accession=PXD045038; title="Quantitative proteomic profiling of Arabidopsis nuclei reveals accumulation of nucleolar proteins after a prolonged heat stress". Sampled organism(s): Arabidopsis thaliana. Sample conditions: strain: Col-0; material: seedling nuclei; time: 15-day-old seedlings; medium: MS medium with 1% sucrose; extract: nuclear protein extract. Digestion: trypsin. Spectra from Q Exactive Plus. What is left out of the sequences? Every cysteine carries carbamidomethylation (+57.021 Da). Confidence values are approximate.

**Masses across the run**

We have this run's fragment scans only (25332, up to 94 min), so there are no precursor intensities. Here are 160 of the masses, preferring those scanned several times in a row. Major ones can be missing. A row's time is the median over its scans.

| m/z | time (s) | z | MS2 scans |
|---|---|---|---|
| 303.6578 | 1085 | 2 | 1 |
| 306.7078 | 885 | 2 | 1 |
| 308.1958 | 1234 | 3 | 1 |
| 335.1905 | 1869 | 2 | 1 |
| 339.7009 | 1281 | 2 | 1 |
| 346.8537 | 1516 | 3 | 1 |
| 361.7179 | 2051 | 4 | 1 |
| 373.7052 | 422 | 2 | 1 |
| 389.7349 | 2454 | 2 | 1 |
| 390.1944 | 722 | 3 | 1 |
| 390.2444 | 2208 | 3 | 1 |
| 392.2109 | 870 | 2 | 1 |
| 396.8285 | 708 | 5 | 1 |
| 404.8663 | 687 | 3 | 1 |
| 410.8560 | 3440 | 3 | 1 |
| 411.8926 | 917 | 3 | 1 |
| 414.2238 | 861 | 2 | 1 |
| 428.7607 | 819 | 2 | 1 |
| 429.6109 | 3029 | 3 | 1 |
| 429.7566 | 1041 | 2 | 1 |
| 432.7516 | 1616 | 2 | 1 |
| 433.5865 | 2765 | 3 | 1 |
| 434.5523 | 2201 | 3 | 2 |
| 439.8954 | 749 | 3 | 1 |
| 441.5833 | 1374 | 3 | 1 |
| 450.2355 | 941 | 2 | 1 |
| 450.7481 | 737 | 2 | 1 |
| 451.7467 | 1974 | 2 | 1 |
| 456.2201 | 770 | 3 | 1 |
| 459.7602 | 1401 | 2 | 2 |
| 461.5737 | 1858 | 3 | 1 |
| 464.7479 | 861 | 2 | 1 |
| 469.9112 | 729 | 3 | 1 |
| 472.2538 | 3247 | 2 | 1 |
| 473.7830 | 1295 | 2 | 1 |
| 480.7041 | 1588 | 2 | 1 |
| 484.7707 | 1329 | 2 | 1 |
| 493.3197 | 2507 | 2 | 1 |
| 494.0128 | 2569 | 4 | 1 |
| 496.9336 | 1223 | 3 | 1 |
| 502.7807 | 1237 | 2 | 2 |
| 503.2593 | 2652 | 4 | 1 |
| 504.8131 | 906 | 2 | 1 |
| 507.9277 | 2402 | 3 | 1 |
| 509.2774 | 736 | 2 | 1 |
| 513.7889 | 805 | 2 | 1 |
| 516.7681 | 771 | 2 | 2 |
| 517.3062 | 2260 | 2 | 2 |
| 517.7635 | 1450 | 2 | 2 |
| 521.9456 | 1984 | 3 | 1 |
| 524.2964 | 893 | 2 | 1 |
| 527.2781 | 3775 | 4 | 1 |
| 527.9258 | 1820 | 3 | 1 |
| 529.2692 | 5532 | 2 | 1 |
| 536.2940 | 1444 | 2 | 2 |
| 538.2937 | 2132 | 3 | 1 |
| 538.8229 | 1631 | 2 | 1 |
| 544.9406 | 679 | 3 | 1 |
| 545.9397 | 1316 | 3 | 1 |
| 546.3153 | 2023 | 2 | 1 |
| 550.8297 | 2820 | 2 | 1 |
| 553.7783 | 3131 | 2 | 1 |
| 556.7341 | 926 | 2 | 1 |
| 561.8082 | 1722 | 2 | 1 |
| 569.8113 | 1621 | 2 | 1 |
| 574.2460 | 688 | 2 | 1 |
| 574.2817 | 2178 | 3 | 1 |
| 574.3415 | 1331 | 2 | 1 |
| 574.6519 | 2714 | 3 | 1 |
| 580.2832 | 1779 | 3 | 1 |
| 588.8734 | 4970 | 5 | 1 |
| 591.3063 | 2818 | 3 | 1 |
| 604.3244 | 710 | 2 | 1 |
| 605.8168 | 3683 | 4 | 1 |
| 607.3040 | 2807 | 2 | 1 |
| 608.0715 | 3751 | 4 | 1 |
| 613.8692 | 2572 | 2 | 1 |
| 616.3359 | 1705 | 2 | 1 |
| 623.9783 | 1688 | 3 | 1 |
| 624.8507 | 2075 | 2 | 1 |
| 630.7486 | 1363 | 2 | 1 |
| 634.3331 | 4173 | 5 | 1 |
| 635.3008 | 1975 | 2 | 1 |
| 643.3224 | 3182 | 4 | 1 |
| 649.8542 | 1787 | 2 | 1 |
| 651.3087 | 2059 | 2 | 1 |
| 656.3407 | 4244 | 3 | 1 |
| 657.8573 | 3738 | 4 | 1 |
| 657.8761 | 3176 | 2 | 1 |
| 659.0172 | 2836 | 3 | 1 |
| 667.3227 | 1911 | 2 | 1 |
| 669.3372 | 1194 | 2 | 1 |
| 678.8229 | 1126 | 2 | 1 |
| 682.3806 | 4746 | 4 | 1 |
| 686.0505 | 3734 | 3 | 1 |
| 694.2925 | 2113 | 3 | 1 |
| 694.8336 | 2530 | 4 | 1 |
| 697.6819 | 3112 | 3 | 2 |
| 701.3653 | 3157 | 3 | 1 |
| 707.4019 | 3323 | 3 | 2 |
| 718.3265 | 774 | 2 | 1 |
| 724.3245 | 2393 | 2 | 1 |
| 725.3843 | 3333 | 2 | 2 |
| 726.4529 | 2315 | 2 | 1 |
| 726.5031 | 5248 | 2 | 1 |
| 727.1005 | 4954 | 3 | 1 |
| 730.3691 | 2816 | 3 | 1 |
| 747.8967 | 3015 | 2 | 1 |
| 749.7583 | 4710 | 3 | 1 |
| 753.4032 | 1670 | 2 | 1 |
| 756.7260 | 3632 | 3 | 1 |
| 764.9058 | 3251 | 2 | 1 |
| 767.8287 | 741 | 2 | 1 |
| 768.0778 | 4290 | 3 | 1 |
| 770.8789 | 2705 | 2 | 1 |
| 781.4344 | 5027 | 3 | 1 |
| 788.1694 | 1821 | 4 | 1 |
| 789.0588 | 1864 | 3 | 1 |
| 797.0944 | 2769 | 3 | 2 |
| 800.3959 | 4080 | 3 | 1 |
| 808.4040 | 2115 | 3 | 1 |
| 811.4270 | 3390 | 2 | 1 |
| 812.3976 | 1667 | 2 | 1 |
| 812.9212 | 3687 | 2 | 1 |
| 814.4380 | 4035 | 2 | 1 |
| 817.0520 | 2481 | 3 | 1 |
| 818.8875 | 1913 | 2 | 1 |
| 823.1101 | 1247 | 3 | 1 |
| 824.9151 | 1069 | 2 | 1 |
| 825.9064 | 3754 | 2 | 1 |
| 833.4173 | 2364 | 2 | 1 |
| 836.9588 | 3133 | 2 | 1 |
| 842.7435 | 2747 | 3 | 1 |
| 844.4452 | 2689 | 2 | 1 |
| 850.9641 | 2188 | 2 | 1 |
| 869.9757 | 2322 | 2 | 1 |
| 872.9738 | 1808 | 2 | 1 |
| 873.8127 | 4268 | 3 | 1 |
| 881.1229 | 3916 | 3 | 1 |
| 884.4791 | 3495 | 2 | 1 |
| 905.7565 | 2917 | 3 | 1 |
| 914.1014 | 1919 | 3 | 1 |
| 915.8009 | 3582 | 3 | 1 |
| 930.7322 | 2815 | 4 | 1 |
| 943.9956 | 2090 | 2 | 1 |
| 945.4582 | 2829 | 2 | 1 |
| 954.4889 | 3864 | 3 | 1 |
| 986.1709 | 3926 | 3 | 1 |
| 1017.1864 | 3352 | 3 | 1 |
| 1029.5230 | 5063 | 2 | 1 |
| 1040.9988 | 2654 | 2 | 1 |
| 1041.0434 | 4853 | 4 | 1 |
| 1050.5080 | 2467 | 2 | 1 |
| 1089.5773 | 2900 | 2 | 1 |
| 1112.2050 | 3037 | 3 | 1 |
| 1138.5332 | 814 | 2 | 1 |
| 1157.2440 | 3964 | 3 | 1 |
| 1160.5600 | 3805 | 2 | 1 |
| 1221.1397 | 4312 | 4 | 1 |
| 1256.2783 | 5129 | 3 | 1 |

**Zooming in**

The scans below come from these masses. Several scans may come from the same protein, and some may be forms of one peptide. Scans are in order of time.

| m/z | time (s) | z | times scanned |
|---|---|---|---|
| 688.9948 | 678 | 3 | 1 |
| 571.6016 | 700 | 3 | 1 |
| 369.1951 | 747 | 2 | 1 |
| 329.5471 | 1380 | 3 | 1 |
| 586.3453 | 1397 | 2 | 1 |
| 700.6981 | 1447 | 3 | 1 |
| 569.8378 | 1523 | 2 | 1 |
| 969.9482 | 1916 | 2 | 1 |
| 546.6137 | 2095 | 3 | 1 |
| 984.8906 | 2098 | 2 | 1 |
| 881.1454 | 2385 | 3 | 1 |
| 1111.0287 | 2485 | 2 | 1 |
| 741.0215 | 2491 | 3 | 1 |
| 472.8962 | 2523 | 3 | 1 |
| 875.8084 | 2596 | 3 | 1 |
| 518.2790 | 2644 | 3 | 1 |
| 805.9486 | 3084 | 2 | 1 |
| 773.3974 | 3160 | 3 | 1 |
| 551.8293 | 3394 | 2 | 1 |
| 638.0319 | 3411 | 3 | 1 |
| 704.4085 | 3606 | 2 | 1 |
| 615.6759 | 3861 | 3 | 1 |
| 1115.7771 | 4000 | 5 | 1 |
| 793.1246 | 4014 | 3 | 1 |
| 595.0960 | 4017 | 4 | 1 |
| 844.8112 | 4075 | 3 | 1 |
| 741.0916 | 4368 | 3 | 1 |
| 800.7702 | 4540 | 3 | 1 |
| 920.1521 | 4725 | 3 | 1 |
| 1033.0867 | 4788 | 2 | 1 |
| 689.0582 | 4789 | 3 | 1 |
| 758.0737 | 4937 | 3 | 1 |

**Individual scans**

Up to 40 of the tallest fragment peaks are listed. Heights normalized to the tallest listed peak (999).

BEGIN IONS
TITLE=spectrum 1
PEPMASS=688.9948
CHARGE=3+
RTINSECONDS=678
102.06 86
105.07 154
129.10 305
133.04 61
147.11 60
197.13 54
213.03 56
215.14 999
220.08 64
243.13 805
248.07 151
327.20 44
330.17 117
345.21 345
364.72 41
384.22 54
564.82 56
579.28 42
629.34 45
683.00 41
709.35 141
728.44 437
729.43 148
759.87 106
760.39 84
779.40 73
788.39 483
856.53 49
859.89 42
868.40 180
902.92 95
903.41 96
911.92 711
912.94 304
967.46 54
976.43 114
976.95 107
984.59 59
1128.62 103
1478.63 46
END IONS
Call: LESCGTCEGSGAKPGTKPTK
Confidence in the match: 99%
Fragment assignments:
147.11,y1
345.21,y3
728.44,y7
364.72,y7(2+)
856.53,y8
984.59,y10
1128.62,y12
564.82,y12(2+)
629.34,y13(2+)
709.35,y14(2+)
759.87,y15(2+)
788.39,y16(2+)
868.40,y17(2+)
911.92,y18(2+)
976.43,y19(2+)
243.13,b2
330.17,b3
129.10,y1-H2O
327.20,y3-H2O
779.40,y16-H2O(2+)
859.89,y17-NH3(2+)
902.92,y18-H2O(2+)
903.41,y18-NH3(2+)
967.46,y19-H2O(2+)
215.14,a2
683.00,parent-H2O(3+)
220.08,SC-CO internal
248.07,SC internal
384.22,KPGT internal
102.06,imm(E)
133.04,imm(C(cam))

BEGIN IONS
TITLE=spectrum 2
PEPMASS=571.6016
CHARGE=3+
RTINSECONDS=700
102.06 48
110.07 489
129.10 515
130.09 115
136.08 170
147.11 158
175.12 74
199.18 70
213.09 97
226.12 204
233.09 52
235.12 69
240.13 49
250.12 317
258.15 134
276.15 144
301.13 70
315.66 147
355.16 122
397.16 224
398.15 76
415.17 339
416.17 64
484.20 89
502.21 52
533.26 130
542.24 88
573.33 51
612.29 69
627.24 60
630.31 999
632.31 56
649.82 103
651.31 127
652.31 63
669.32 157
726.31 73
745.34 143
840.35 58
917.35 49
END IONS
Call: NYHPDVNKDPGAEEK
Confidence in the match: 99%
Fragment assignments:
147.11,y1
276.15,y2
533.26,y5
630.31,y6
315.66,y6(2+)
745.34,y7
649.82,y12(2+)
415.17,b3
627.24,b5
726.31,b6
840.35,b7
542.24,b9(2+)
129.10,y1-H2O
130.09,y1-NH3
258.15,y2-H2O
612.29,y6-H2O
397.16,b3-H2O
398.15,b3-NH3
250.12,a2
213.09,PD internal
226.12,PGA internal
235.12,HP internal
301.13,YH internal
355.16,PGAE internal
669.32,PDVNKD internal
102.06,imm(E)
110.07,imm(H)
136.08,imm(Y)

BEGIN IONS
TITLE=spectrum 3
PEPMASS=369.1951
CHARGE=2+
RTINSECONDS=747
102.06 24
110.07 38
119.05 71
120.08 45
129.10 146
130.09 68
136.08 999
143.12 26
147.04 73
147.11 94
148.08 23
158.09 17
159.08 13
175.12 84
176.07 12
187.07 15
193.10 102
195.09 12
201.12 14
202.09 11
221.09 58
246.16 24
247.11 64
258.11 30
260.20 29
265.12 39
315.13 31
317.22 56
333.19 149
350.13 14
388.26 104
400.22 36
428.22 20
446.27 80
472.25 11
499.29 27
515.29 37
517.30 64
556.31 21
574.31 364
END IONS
Call: YGEAGLK
Confidence in the match: 99%
Fragment assignments:
147.11,y1
260.20,y2
317.22,y3
388.26,y4
517.30,y5
574.31,y6
221.09,b2
350.13,b3
129.10,y1-H2O
130.09,y1-NH3
499.29,y5-H2O
556.31,y6-H2O
193.10,a2
159.08,GE-CO internal
187.07,GE internal
258.11,GEA internal
315.13,GEAG internal
102.06,imm(E)
136.08,imm(Y)

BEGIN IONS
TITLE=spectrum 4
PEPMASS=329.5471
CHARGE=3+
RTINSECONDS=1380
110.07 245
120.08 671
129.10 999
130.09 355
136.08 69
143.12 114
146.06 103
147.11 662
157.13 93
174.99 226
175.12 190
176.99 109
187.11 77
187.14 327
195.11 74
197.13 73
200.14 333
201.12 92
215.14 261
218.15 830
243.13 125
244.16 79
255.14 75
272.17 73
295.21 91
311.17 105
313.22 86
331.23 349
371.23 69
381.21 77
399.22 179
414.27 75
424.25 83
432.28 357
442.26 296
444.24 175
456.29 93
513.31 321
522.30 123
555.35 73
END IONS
Call: AKIEITLAK
Confidence in the match: 99%
Fragment assignments:
147.11,y1
218.15,y2
331.23,y3
432.28,y4
200.14,b2
313.22,b3
442.26,b4
555.35,b5
129.10,y1-H2O
130.09,y1-NH3
201.12,y2-NH3
414.27,y4-H2O
295.21,b3-H2O
424.25,b4-H2O
187.14,IT-CO internal
197.13,IT-H2O internal
215.14,IT internal
243.13,IE internal
371.23,KIE internal

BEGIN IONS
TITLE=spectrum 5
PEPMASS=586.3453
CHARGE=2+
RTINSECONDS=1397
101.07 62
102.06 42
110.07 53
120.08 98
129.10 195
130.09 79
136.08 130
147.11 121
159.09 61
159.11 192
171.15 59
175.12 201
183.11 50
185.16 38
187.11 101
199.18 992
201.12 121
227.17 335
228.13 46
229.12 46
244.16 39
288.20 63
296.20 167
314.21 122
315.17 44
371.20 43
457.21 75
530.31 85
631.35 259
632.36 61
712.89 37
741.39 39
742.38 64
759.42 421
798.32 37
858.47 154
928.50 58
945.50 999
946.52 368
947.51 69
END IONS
Call: LISVQTNQIR
Confidence in the match: 99%
Fragment assignments:
175.12,y1
288.20,y2
530.31,y4
631.35,y5
759.42,y6
858.47,y7
945.50,y8
227.17,b2
314.21,b3
741.39,y6-H2O
742.38,y6-NH3
371.20,y6-H2O(2+)
928.50,y8-NH3
296.20,b3-H2O
199.18,a2
159.11,SV-CO internal
183.11,IS-H2O internal
187.11,SV internal
201.12,IS internal
228.13,VQ internal
315.17,SVQ internal
101.07,imm(Q)

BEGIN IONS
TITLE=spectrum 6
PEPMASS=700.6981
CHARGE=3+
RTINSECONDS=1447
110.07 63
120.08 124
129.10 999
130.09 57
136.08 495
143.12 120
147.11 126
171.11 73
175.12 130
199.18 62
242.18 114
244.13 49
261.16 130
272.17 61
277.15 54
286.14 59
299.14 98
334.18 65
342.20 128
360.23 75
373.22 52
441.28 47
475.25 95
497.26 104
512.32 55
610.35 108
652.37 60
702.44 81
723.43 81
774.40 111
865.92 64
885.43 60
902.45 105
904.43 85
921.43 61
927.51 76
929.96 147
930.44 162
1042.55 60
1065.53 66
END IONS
Call: LKEDSEIDKDGFLINHAR
Confidence in the match: 90%
Fragment assignments:
175.12,y1
497.26,y4
610.35,y5
723.43,y6
927.51,y8
1042.55,y9
929.96,y16(2+)
242.18,b2
930.44,b8
921.43,y16-NH3(2+)
902.45,a8
110.07,imm(H)
120.08,imm(F)

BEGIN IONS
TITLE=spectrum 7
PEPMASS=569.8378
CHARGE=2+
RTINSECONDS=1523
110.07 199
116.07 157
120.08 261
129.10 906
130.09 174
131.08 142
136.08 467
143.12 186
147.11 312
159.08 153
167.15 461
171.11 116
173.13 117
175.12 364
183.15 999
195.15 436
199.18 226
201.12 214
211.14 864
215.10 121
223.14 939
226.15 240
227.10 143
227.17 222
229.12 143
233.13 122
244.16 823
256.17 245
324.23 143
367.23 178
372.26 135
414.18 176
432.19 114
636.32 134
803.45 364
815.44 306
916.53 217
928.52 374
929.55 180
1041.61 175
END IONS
Call: KVGYYRKPK
Confidence in the match: 40%
Fragment assignments:
147.11,y1
244.16,y2
372.26,y3
129.10,y1-H2O
130.09,y1-NH3
226.15,y2-H2O
256.17,y4-NH3(2+)
211.14,b2-NH3
136.08,imm(Y)

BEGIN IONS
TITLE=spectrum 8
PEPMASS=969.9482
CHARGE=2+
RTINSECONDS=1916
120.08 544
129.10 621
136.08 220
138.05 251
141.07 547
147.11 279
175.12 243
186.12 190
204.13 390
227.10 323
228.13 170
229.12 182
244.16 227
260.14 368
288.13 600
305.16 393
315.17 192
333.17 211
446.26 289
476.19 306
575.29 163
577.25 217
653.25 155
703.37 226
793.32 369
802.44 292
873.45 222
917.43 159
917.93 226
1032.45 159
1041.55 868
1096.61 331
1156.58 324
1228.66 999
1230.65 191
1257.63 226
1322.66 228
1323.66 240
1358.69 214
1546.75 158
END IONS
Call: unidentified

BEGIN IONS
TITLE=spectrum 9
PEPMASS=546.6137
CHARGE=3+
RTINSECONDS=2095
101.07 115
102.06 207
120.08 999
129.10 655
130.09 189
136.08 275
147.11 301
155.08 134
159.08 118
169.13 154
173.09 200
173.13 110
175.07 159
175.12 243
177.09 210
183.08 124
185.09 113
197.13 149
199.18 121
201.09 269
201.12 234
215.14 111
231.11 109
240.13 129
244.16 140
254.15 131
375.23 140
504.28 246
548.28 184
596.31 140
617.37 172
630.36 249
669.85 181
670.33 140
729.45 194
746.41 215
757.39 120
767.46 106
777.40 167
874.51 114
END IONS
Call: EAVFGMEKEIEISR
Confidence in the match: 99%
Fragment assignments:
175.12,y1
375.23,y3
504.28,y4
617.37,y5
746.41,y6
874.51,y7
596.31,y10(2+)
669.85,y11(2+)
201.09,b2
183.08,b2-H2O
102.06,a1
173.09,a2
120.08,imm(F)

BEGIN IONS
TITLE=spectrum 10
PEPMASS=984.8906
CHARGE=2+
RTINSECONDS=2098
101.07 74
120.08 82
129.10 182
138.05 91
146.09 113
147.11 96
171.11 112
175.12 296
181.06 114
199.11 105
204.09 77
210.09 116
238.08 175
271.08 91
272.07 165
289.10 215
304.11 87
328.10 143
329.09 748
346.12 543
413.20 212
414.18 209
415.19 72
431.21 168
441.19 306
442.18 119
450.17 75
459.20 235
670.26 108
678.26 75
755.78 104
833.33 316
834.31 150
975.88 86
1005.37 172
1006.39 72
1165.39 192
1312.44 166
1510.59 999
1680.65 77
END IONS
Call: QCGLPTFCGDYGYCDR
Confidence in the match: 99%
Fragment assignments:
175.12,y1
450.17,y3
670.26,y5
833.33,y6
1005.37,y8
1165.39,y9
1510.59,y12
755.78,y12(2+)
1680.65,y14
289.10,b2
346.12,b3
459.20,b4
271.08,b2-H2O
272.07,b2-NH3
328.10,b3-H2O
329.09,b3-NH3
441.19,b4-H2O
442.18,b4-NH3
101.07,a1
431.21,a4
975.88,parent-H2O(2+)
171.11,GL internal
199.11,PT internal
120.08,imm(F)

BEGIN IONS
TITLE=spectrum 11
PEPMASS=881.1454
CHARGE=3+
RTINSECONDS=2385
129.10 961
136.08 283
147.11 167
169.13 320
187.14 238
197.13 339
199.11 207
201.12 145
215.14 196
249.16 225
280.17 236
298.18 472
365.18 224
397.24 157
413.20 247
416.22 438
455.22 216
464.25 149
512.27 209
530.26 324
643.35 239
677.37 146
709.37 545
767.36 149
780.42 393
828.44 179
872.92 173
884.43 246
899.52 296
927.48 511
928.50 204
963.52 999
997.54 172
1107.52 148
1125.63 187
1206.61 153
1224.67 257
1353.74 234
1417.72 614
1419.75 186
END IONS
Call: VPTVDGTVDLKVPAGTQPSTTLVM[Oxidation]AK
Confidence in the match: 90%
Fragment assignments:
147.11,y1
365.18,y3
464.25,y4
963.52,y9
1417.72,y14
709.37,y14(2+)
197.13,b2
298.18,b3
397.24,b4
512.27,b5
884.43,b9
997.54,b10
1125.63,b11
1224.67,b12
129.10,y1-H2O
201.12,y2-NH3
899.52,y9-CH4SO
1353.74,y14-CH4SO
677.37,y14-CH4SO(2+)
928.50,y18-NH3(2+)
280.17,b3-H2O
169.13,a2
187.14,TL-CO internal
199.11,PT internal
215.14,TL internal
413.20,PTVD internal
455.22,PAGTQ internal

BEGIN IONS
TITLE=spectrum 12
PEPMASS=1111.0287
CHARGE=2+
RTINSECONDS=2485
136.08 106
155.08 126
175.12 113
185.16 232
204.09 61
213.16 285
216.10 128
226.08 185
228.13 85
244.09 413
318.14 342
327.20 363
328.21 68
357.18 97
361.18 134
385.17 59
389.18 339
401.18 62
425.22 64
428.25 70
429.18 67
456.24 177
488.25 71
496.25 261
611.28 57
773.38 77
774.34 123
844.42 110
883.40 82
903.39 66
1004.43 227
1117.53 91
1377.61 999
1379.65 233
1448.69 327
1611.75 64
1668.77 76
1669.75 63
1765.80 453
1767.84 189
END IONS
Call: VLNEPGYAPYITEYDASYR
Confidence in the match: 99%
Fragment assignments:
175.12,y1
425.22,y3
496.25,y4
611.28,y5
774.34,y6
903.39,y7
1004.43,y8
1117.53,y9
1377.61,y11
1448.69,y12
1611.75,y13
1668.77,y14
1765.80,y15
883.40,y15(2+)
213.16,b2
327.20,b3
456.24,b4
773.38,b7
844.42,b8
185.16,a2
428.25,a4
155.08,PG internal
216.10,NE-CO internal
226.08,NE-H2O internal
228.13,LN internal
244.09,NE internal
318.14,PGY internal
357.18,LNE internal
389.18,PGYA internal
136.08,imm(Y)

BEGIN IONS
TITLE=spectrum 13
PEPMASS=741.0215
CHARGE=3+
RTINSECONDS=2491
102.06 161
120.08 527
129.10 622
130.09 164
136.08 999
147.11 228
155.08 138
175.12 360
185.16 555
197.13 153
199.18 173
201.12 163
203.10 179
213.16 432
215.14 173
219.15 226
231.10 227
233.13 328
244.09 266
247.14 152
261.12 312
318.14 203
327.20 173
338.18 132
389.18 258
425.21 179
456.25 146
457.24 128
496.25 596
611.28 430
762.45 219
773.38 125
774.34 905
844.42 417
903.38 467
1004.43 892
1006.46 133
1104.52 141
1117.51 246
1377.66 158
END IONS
The same neutral mass as scan 12, at another charge and at about the same time. Recurring here: scan 12's y1, y3, y4, y5, y6, y7, y8 and y9.
Call: VLNEPGYAPYITEYDASYR
Confidence in the match: 99%
Fragment assignments:
175.12,y1
338.18,y2
425.21,y3
496.25,y4
611.28,y5
774.34,y6
903.38,y7
1004.43,y8
1117.51,y9
1377.66,y11
213.16,b2
327.20,b3
456.25,b4
773.38,b7
844.42,b8
1104.52,b10
185.16,a2
155.08,PG internal
197.13,IT-H2O internal
203.10,TE-CO internal
215.14,IT internal
231.10,TE internal
233.13,PY-CO internal
244.09,NE internal
261.12,PY internal
318.14,PGY internal
389.18,PGYA internal
102.06,imm(E)
136.08,imm(Y)

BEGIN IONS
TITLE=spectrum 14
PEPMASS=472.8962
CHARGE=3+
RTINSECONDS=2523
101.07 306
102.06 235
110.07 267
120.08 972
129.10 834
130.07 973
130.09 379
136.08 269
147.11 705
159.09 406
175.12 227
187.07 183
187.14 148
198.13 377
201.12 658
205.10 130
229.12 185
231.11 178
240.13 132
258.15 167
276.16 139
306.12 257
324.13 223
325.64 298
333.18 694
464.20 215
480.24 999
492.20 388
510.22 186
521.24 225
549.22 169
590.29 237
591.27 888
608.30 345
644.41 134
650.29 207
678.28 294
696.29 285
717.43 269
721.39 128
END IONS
Call: EGHWWLQFGEK
Confidence in the match: 99%
Fragment assignments:
147.11,y1
276.16,y2
333.18,y3
480.24,y4
608.30,y5
721.39,y6
187.07,b2
324.13,b3
510.22,b4
696.29,b5
129.10,y1-H2O
130.09,y1-NH3
258.15,y2-H2O
590.29,y5-H2O
591.27,y5-NH3
306.12,b3-H2O
492.20,b4-H2O
678.28,b5-H2O
102.06,a1
205.10,FG internal
101.07,imm(Q)
110.07,imm(H)
120.08,imm(F)
159.09,imm(W)

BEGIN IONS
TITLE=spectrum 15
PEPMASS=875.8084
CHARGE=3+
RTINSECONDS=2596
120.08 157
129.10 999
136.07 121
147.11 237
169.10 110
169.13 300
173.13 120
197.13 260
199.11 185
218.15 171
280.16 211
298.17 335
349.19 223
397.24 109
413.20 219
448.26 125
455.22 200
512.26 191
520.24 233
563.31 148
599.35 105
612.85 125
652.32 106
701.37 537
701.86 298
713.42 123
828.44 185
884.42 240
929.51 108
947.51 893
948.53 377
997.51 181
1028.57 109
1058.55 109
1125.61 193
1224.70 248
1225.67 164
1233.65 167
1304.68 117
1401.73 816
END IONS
Against scan 11, this peptide measures about 16.01 Da lighter. Shared peaks include that scan's b3, b4, b5, b9, b10, b11, b12 and y1. Moved by the same mass, divided by the ion's charge: scan 11's y9 to 947.51, y14 to 1401.73, y14(2+) to 701.37.
Call: VPTVDGTVDLKVPAGTQPSTTLVMAK
Confidence in the match: 98%
Fragment assignments:
147.11,y1
218.15,y2
349.19,y3
448.26,y4
947.51,y9
1233.65,y12
1304.68,y13
1401.73,y14
701.37,y14(2+)
197.13,b2
298.17,b3
397.24,b4
512.26,b5
884.42,b9
997.51,b10
1125.61,b11
563.31,b11(2+)
1224.70,b12
612.85,b12(2+)
129.10,y1-H2O
929.51,y9-H2O
1058.55,y10-NH3
280.16,b3-H2O
652.32,b7-H2O
169.13,a2
169.10,PA internal
199.11,PT internal
413.20,PTVD internal
455.22,PAGTQ internal

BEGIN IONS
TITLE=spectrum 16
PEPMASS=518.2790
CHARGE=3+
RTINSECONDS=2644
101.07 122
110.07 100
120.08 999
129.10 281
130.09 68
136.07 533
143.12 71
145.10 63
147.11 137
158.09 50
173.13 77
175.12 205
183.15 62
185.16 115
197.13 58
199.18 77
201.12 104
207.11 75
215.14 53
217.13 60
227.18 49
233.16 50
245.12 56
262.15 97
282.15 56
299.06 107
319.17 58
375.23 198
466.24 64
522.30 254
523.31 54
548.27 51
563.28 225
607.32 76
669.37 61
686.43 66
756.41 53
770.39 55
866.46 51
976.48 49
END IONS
Call: LVNHLGYSFFLSR
Confidence in the match: 99%
Fragment assignments:
175.12,y1
262.15,y2
375.23,y3
522.30,y4
669.37,y5
756.41,y6
976.48,y8
158.09,y1-NH3
245.12,y2-NH3
866.46,b8-H2O
185.16,a2
173.13,LS-CO internal
201.12,LS internal
110.07,imm(H)
120.08,imm(F)
136.07,imm(Y)

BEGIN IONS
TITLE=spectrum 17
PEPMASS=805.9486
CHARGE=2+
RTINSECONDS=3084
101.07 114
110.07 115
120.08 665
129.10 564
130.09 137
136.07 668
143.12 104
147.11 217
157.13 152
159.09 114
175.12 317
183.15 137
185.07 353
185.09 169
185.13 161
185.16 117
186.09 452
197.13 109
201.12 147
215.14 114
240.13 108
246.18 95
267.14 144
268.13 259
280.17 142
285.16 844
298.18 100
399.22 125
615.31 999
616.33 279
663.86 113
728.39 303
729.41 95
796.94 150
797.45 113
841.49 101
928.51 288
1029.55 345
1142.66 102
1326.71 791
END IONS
Call: QGVPSLTSLLPGAGASR
Confidence in the match: 99%
Fragment assignments:
175.12,y1
615.31,y7
728.39,y8
841.49,y9
928.51,y10
1029.55,y11
1142.66,y12
1326.71,y14
663.86,y14(2+)
186.09,b2
285.16,b3
267.14,b3-H2O
268.13,b3-NH3
101.07,a1
796.94,parent-H2O(2+)
201.12,SL internal
215.14,LT internal
298.18,PSL internal
399.22,PSLT internal

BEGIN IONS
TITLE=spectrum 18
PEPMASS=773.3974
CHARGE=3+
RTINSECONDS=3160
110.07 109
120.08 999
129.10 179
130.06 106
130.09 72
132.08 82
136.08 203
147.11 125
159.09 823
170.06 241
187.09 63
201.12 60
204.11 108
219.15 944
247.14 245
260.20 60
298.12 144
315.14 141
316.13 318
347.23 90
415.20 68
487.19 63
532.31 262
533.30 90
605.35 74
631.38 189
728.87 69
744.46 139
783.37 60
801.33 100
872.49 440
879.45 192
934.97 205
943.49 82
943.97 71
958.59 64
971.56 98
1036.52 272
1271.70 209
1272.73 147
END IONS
Call: FVWQSFDHPTDTLLVGQSLK
Confidence in the match: 99%
Fragment assignments:
147.11,y1
260.20,y2
347.23,y3
532.31,y5
631.38,y6
744.46,y7
958.59,y9
1271.70,y12
879.45,y16(2+)
943.49,y17(2+)
1036.52,y18(2+)
247.14,b2
129.10,y1-H2O
130.09,y1-NH3
934.97,y17-NH3(2+)
219.15,a2
201.12,SL internal
315.14,WQ internal
487.19,SFDH internal
110.07,imm(H)
120.08,imm(F)
159.09,imm(W)

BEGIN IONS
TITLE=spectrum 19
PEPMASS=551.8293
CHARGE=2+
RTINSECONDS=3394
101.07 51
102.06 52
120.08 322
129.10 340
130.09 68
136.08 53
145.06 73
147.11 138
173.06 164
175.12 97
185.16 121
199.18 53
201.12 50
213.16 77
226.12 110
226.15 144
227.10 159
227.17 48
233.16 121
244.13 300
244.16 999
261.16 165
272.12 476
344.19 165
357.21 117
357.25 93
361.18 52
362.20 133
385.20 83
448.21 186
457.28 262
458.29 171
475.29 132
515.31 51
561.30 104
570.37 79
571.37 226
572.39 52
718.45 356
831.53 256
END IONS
Call: no peptide assigned

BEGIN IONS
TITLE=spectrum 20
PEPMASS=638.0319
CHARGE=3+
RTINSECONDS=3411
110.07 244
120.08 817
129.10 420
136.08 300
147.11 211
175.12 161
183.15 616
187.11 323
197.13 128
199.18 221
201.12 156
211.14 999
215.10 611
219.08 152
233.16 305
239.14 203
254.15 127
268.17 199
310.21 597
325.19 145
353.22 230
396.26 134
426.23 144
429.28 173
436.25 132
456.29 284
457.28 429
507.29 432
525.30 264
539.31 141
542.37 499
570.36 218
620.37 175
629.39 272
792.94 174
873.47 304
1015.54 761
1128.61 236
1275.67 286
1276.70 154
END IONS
Call: VDIPLVFIGDDVSPGLKK
Confidence in the match: 90%
Fragment assignments:
147.11,y1
542.37,y5
629.39,y6
1015.54,y10
1128.61,y11
1275.67,y12
792.94,y15(2+)
215.10,b2
129.10,y1-H2O
187.11,a2
268.17,PGL internal
310.21,PLV internal
396.26,PGLK internal
457.28,PLVF internal
570.36,PLVFI internal
120.08,imm(F)

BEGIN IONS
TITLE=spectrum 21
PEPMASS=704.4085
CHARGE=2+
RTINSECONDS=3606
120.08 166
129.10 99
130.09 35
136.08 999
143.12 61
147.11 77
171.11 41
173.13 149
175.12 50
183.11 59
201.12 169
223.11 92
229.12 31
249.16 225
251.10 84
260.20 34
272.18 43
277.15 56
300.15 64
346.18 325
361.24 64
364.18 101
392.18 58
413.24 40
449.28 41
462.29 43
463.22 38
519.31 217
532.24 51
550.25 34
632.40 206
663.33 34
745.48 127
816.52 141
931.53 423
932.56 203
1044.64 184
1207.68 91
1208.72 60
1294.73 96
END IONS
Call: ISYIDAILGTTLK
Confidence in the match: 99%
Fragment assignments:
147.11,y1
260.20,y2
361.24,y3
462.29,y4
519.31,y5
632.40,y6
745.48,y7
816.52,y8
931.53,y9
1044.64,y10
1207.68,y11
1294.73,y12
201.12,b2
364.18,b3
663.33,b6
129.10,y1-H2O
130.09,y1-NH3
183.11,b2-H2O
346.18,b3-H2O
173.13,a2
143.12,LG-CO internal
171.11,LG internal
223.11,SY-CO internal
229.12,ID internal
249.16,YI-CO internal
251.10,SY internal
277.15,YI internal
300.15,IDA internal
392.18,YID internal
413.24,IDAI internal
463.22,YIDA internal
136.08,imm(Y)

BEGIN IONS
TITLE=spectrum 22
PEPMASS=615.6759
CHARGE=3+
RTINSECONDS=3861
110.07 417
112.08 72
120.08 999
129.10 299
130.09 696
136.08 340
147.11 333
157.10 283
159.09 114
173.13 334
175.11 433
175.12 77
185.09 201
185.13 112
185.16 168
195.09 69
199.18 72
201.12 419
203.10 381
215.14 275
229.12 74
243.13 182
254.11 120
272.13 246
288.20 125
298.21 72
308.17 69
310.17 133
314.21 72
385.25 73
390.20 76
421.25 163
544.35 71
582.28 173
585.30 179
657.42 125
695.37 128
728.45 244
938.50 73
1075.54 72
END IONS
Call: TTSILALAHELLGTNYK
Confidence in the match: 90%
Fragment assignments:
147.11,y1
310.17,y2
582.28,y5
695.37,y6
203.10,b2
129.10,y1-H2O
130.09,y1-NH3
185.09,b2-H2O
272.13,b3-H2O
175.11,a2
173.13,SI-CO internal
185.13,LA internal
201.12,SI internal
215.14,EL-CO internal
243.13,EL internal
298.21,ILA internal
110.07,imm(H)
136.08,imm(Y)

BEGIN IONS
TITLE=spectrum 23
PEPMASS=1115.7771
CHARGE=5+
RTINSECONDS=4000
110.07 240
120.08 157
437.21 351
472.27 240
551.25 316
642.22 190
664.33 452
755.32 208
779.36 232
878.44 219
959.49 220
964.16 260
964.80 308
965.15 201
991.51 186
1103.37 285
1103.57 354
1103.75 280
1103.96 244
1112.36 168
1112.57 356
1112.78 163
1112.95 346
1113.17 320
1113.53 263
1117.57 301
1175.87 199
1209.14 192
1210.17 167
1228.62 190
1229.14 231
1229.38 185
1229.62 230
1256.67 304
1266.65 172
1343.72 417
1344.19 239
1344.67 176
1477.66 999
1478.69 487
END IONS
Call: not identified

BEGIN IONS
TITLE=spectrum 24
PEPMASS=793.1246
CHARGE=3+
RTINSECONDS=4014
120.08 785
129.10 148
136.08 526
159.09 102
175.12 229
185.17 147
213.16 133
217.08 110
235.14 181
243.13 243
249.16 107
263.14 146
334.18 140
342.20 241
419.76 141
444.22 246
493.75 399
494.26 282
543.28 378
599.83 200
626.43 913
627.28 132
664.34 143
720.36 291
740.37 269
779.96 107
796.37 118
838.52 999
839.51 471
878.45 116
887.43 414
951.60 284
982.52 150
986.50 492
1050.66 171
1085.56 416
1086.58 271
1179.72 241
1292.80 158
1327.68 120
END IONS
Call: RGGSPGDLFVVIEVIPDPILKR
Confidence in the match: 99%
Fragment assignments:
175.12,y1
626.43,y5
838.52,y7
419.76,y7(2+)
951.60,y8
1050.66,y9
1179.72,y10
1292.80,y11
136.08,b3(2+)
627.28,b7
740.37,b8
887.43,b9
444.22,b9(2+)
986.50,b10
493.75,b10(2+)
1085.56,b11
543.28,b11(2+)
599.83,b12(2+)
1327.68,b13
664.34,b13(2+)
185.17,VI-CO internal
213.16,VI internal
243.13,IE internal
342.20,VIE internal
120.08,imm(F)

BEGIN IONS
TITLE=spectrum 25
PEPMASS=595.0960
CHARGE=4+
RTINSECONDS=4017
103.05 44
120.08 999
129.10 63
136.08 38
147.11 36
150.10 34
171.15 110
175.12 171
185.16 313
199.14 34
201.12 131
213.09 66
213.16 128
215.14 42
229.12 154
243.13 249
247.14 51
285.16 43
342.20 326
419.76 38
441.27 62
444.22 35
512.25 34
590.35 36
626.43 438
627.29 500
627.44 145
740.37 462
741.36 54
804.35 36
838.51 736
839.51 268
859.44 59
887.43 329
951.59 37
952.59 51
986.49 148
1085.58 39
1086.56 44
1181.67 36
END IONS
Same neutral mass as scan 24, in a different charge state and at about the same time. Recurring here: that scan's b9(2+), b10, b11, y1, y5, y7, y7(2+) and y8.
Call: RGGSPGDLFVVIEVIPDPILKR
Confidence in the match: 90%
Fragment assignments:
175.12,y1
626.43,y5
838.51,y7
419.76,y7(2+)
951.59,y8
512.25,b6
627.29,b7
740.37,b8
887.43,b9
444.22,b9(2+)
986.49,b10
1085.58,b11
859.44,a9
171.15,VV-CO internal
185.16,VI-CO internal
199.14,VV internal
201.12,DL-CO internal
213.09,PD internal
213.16,VI internal
215.14,IE-CO internal
229.12,DL internal
243.13,IE internal
247.14,FV internal
342.20,VIE internal
441.27,VVIE internal
120.08,imm(F)

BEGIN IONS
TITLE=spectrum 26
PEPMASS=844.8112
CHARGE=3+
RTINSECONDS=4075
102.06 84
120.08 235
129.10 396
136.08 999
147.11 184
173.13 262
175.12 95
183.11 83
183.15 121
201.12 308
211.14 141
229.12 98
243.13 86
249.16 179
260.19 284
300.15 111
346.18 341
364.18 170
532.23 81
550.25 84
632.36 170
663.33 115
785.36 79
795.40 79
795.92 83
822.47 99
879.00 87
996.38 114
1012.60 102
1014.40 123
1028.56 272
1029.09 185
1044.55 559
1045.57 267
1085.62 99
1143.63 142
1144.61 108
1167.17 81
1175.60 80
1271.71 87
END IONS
Compared with scan 21, the neutral mass is about 1124.61 Da heavier. Shared peaks include scan 21's b2, b3, b6, y1 and y2.
Call: ISYIDAILGTTLKVPTVDGTVDLK
Confidence in the match: 90%
Fragment assignments:
147.11,y1
260.19,y2
632.36,y6
1044.55,y10
1143.63,y11
1271.71,y12
822.47,y16(2+)
879.00,y17(2+)
1028.56,y20(2+)
201.12,b2
364.18,b3
663.33,b6
129.10,y1-H2O
183.11,b2-H2O
346.18,b3-H2O
173.13,a2
229.12,ID internal
300.15,IDA internal
136.08,imm(Y)

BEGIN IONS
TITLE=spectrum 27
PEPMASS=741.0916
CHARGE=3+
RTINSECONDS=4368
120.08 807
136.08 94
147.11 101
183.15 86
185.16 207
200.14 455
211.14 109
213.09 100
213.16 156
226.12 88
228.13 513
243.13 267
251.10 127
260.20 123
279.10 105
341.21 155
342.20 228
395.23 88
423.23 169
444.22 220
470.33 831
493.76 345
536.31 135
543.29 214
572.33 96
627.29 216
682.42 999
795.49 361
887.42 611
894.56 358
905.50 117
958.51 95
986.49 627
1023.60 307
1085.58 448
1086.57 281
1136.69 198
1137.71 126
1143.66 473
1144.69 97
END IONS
Compared with scan 24, this peptide measures about 156.10 Da lighter. The peaks in common include scan 24's b7, b9, b9(2+), b10, b10(2+), b11 and b11(2+). Moved by the same mass: scan 24's y5 to 470.33 (y4 here), y7 to 682.42 (y6 here), y8 to 795.49 (y7 here), y9 to 894.56 (y8 here), y11 to 1136.69 (y10 here).
Call: RGGSPGDLFVVIEVIPDPILK
Confidence in the match: 99%
Fragment assignments:
147.11,y1
260.20,y2
470.33,y4
682.42,y6
795.49,y7
894.56,y8
1023.60,y9
1136.69,y10
627.29,b7
887.42,b9
444.22,b9(2+)
986.49,b10
493.76,b10(2+)
1085.58,b11
543.29,b11(2+)
958.51,a10
183.15,IP-CO internal
185.16,VI-CO internal
211.14,IP internal
213.09,PD internal
213.16,VI internal
243.13,IE internal
342.20,VIE internal
536.31,PDPIL internal
120.08,imm(F)

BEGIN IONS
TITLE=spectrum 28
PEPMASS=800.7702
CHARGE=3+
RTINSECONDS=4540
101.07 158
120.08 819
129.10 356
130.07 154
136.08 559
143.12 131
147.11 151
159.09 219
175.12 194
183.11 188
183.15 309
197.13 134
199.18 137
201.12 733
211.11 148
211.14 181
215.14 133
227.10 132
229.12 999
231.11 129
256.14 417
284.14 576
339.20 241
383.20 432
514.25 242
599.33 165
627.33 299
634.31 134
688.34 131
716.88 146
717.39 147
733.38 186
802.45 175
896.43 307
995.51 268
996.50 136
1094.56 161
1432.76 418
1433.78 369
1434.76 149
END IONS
Call: EVLPWVMLPLQVVYVDESRK
Confidence in the match: 90%
Fragment assignments:
147.11,y1
634.31,y5
733.38,y6
896.43,y7
995.51,y8
1094.56,y9
1432.76,y12
716.88,y12(2+)
229.12,b2
129.10,y1-H2O
211.11,b2-H2O
201.12,a2
383.20,PWV internal
101.07,imm(Q)
136.08,imm(Y)
159.09,imm(W)

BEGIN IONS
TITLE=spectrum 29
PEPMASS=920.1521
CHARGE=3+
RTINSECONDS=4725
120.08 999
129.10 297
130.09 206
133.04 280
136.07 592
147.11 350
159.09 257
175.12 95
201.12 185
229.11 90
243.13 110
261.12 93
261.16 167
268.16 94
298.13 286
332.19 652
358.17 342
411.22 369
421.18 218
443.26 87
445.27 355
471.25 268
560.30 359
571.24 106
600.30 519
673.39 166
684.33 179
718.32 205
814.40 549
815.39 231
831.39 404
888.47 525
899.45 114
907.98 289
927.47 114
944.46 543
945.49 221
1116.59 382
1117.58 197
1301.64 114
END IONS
Call: FLCPAEIIPPYIEVDLSQLDIGQK
Confidence in the match: 90%
Fragment assignments:
147.11,y1
332.19,y3
445.27,y4
560.30,y5
673.39,y6
888.47,y8
1116.59,y10
907.98,y16(2+)
261.16,b2
421.18,b3
718.32,b6
831.39,b7
1301.64,b11
129.10,y1-H2O
130.09,y1-NH3
899.45,y16-NH3(2+)
201.12,LS internal
243.13,EI internal
261.12,PY internal
298.13,PAE internal
358.17,PPY internal
411.22,PAEI internal
600.30,PPYIE internal
120.08,imm(F)
133.04,imm(C(cam))
136.07,imm(Y)

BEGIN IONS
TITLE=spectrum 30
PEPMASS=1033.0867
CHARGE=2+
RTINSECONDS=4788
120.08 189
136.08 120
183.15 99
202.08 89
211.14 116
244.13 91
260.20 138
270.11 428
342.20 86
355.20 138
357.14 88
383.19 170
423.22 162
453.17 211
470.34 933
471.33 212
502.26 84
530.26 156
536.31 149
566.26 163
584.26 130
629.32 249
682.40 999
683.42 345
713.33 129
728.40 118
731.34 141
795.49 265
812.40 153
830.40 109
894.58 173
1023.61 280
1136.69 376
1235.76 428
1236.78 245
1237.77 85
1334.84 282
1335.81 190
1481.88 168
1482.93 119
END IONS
Compared with scan 27, the neutral mass is about 156.09 Da lighter. Shared peaks include scan 27's y2, y4, y6, y7, y8, y9 and y10. Moved by the same mass: that scan's b9 to 731.34 (b8 here), b10 to 830.40 (b9 here).
Call: GGSPGDLFVVIEVIPDPILK
Confidence in the match: 99%
Fragment assignments:
260.20,y2
470.34,y4
682.40,y6
795.49,y7
894.58,y8
1023.61,y9
1136.69,y10
1235.76,y11
1334.84,y12
1481.88,y13
202.08,b3
584.26,b7
731.34,b8
830.40,b9
453.17,b6-H2O
566.26,b7-H2O
713.33,b8-H2O
812.40,b9-H2O
183.15,IP-CO internal
211.14,IP internal
270.11,PGD internal
342.20,VIE internal
357.14,SPGD internal
383.19,PGDL internal
423.22,IPDP internal
530.26,PGDLF internal
536.31,PDPIL internal
120.08,imm(F)

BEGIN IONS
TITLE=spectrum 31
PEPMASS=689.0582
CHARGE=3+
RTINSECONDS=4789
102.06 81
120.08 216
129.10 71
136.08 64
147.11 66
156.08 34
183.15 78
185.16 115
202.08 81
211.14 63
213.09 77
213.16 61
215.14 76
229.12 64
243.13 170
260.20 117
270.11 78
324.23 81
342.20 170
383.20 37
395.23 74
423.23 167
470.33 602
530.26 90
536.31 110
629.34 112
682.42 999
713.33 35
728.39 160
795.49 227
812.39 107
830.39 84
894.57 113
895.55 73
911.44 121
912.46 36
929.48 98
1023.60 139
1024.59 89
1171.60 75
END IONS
The same neutral mass as scan 30, at another charge and at about the same time. Shared peaks include that scan's b3, b9, y2, y4, y6, y7, y8 and y9.
Call: GGSPGDLFVVIEVIPDPILK
Confidence in the match: 99%
Fragment assignments:
147.11,y1
260.20,y2
470.33,y4
682.42,y6
795.49,y7
894.57,y8
1023.60,y9
202.08,b3
830.39,b9
929.48,b10
1171.60,b12
129.10,y1-H2O
713.33,b8-H2O
812.39,b9-H2O
183.15,IP-CO internal
185.16,VI-CO internal
211.14,IP internal
213.09,PD internal
213.16,VI internal
215.14,IE-CO internal
229.12,DL internal
243.13,IE internal
270.11,PGD internal
324.23,PIL internal
342.20,VIE internal
423.23,IPDP internal
530.26,PGDLF internal
536.31,PDPIL internal
102.06,imm(E)
120.08,imm(F)

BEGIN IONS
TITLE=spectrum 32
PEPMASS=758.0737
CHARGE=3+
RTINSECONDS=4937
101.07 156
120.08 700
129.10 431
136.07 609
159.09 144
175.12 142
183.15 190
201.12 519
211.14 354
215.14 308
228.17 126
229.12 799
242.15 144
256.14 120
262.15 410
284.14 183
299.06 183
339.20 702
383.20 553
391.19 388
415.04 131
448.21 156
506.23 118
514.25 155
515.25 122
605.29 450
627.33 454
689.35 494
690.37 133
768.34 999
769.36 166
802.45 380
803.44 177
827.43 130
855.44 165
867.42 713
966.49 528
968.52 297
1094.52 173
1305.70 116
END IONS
Against scan 28, this peptide measures about 128.09 Da lighter. Shared peaks include scan 28's b2. Moved by the same mass: scan 28's y5 to 506.23 (y4 here), y6 to 605.29 (y5 here), y7 to 768.34 (y6 here), y8 to 867.42 (y7 here), y9 to 966.49 (y8 here).
Call: EVLPWVMLPLQVVYVDESR
Confidence in the match: 99%
Fragment assignments:
175.12,y1
262.15,y2
391.19,y3
506.23,y4
605.29,y5
768.34,y6
867.42,y7
966.49,y8
229.12,b2
855.44,b7
968.52,b8
201.12,a2
183.15,LP-CO internal
211.14,LP internal
242.15,LQ internal
256.14,PW-CO internal
284.14,PW internal
339.20,PLQ internal
627.33,PWVML internal
101.07,imm(Q)
136.07,imm(Y)
159.09,imm(W)

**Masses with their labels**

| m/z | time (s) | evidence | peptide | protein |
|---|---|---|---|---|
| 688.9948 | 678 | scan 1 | LESCGTCEGSGAKPGTKPTK | DJA6 |
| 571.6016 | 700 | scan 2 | NYHPDVNKDPGAEEK | DJA6 |
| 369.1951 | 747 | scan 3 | YGEAGLK | DJA6 |
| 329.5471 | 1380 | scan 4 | AKIEITLAK | IRP5 |
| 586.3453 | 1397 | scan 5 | LISVQTNQIR | hypothetical protein (A0A7G2F0D8) |
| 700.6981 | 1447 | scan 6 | LKEDSEIDKDGFLINHAR | At2g17695 |
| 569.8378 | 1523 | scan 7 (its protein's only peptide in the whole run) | KVGYYRKPK (only a guess) | Uncharacterized protein (F4I6H6), if the peptide is right (rests on one peptide) |
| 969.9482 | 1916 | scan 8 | unknown | - |
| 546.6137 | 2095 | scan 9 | EAVFGMEKEIEISR | DJA6 |
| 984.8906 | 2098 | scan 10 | QCGLPTFCGDYGYCDR | At1g78820 |
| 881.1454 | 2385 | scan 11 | VPTVDGTVDLKVPAGTQPSTTLVM[Oxidation]AK | DJA6 |
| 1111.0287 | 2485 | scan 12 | VLNEPGYAPYITEYDASYR | At1g78820 |
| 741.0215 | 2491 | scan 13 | VLNEPGYAPYITEYDASYR | At1g78820 |
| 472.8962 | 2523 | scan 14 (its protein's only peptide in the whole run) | EGHWWLQFGEK | AT2G44210 protein (B9DGK6) (rests on one peptide) |
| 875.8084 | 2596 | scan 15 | VPTVDGTVDLKVPAGTQPSTTLVMAK | DJA6 |
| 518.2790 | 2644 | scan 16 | LVNHLGYSFFLSR | hypothetical protein (A0A7G2F0D8) |
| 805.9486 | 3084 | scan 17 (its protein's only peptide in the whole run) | QGVPSLTSLLPGAGASR | hypothetical protein (A0A7G2EBP1) (rests on one peptide) |
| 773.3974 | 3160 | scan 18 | FVWQSFDHPTDTLLVGQSLK | At1g78820 |
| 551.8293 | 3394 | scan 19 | unknown | - |
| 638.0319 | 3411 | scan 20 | VDIPLVFIGDDVSPGLKK | hypothetical protein (A0A7G2F0D8) |
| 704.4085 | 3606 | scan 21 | ISYIDAILGTTLK | DJA6 |
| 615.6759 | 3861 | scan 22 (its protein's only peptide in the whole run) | TTSILALAHELLGTNYK | RFC2 (rests on one peptide) |
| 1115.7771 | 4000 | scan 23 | unknown | - |
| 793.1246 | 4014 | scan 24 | RGGSPGDLFVVIEVIPDPILKR | DJA6 |
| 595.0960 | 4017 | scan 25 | RGGSPGDLFVVIEVIPDPILKR | DJA6 |
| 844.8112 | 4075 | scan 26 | ISYIDAILGTTLKVPTVDGTVDLK | DJA6 |
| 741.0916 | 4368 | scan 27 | RGGSPGDLFVVIEVIPDPILK | DJA6 |
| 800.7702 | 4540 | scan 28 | EVLPWVMLPLQVVYVDESRK | At2g17695 |
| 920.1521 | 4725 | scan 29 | FLCPAEIIPPYIEVDLSQLDIGQK | hypothetical protein (A0A7G2F0D8) |
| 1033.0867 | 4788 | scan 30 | GGSPGDLFVVIEVIPDPILK | DJA6 |
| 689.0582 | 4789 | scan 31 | GGSPGDLFVVIEVIPDPILK | DJA6 |
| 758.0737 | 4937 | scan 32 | EVLPWVMLPLQVVYVDESR | At2g17695 |

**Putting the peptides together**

- Scans 1, 2, 3, 9, 11, 15, 21, 24, 25, 26, 27, 30 and 31: 10 peptides of Chaperone protein dnaJ A6, chloroplastic (DJA6, Q9SJZ7). These scans cover residues 112-126, 149-155, 207-240, 320-341 and 352-390 of its 442 residues.
- Scans 5, 16, 20 and 29: 4 peptides of hypothetical protein (AT9943_LOCUS16460, A0A7G2F0D8). These scans cover residues 94-103, 105-117, 181-198 and 211-234 of its 277 residues.
- Scans 6, 28 and 32: 3 peptides of UPF0548 protein At2g17695 (At2g17695, Q8GXB1). These scans cover residues 41-58 and 106-125 of its 205 residues.
- Scans 10, 12, 13 and 18: 3 peptides of EP1-like glycoprotein 1 (At1g78820, Q9ZVA1). These scans cover residues 32-50, 157-176 and 331-346 of its 455 residues.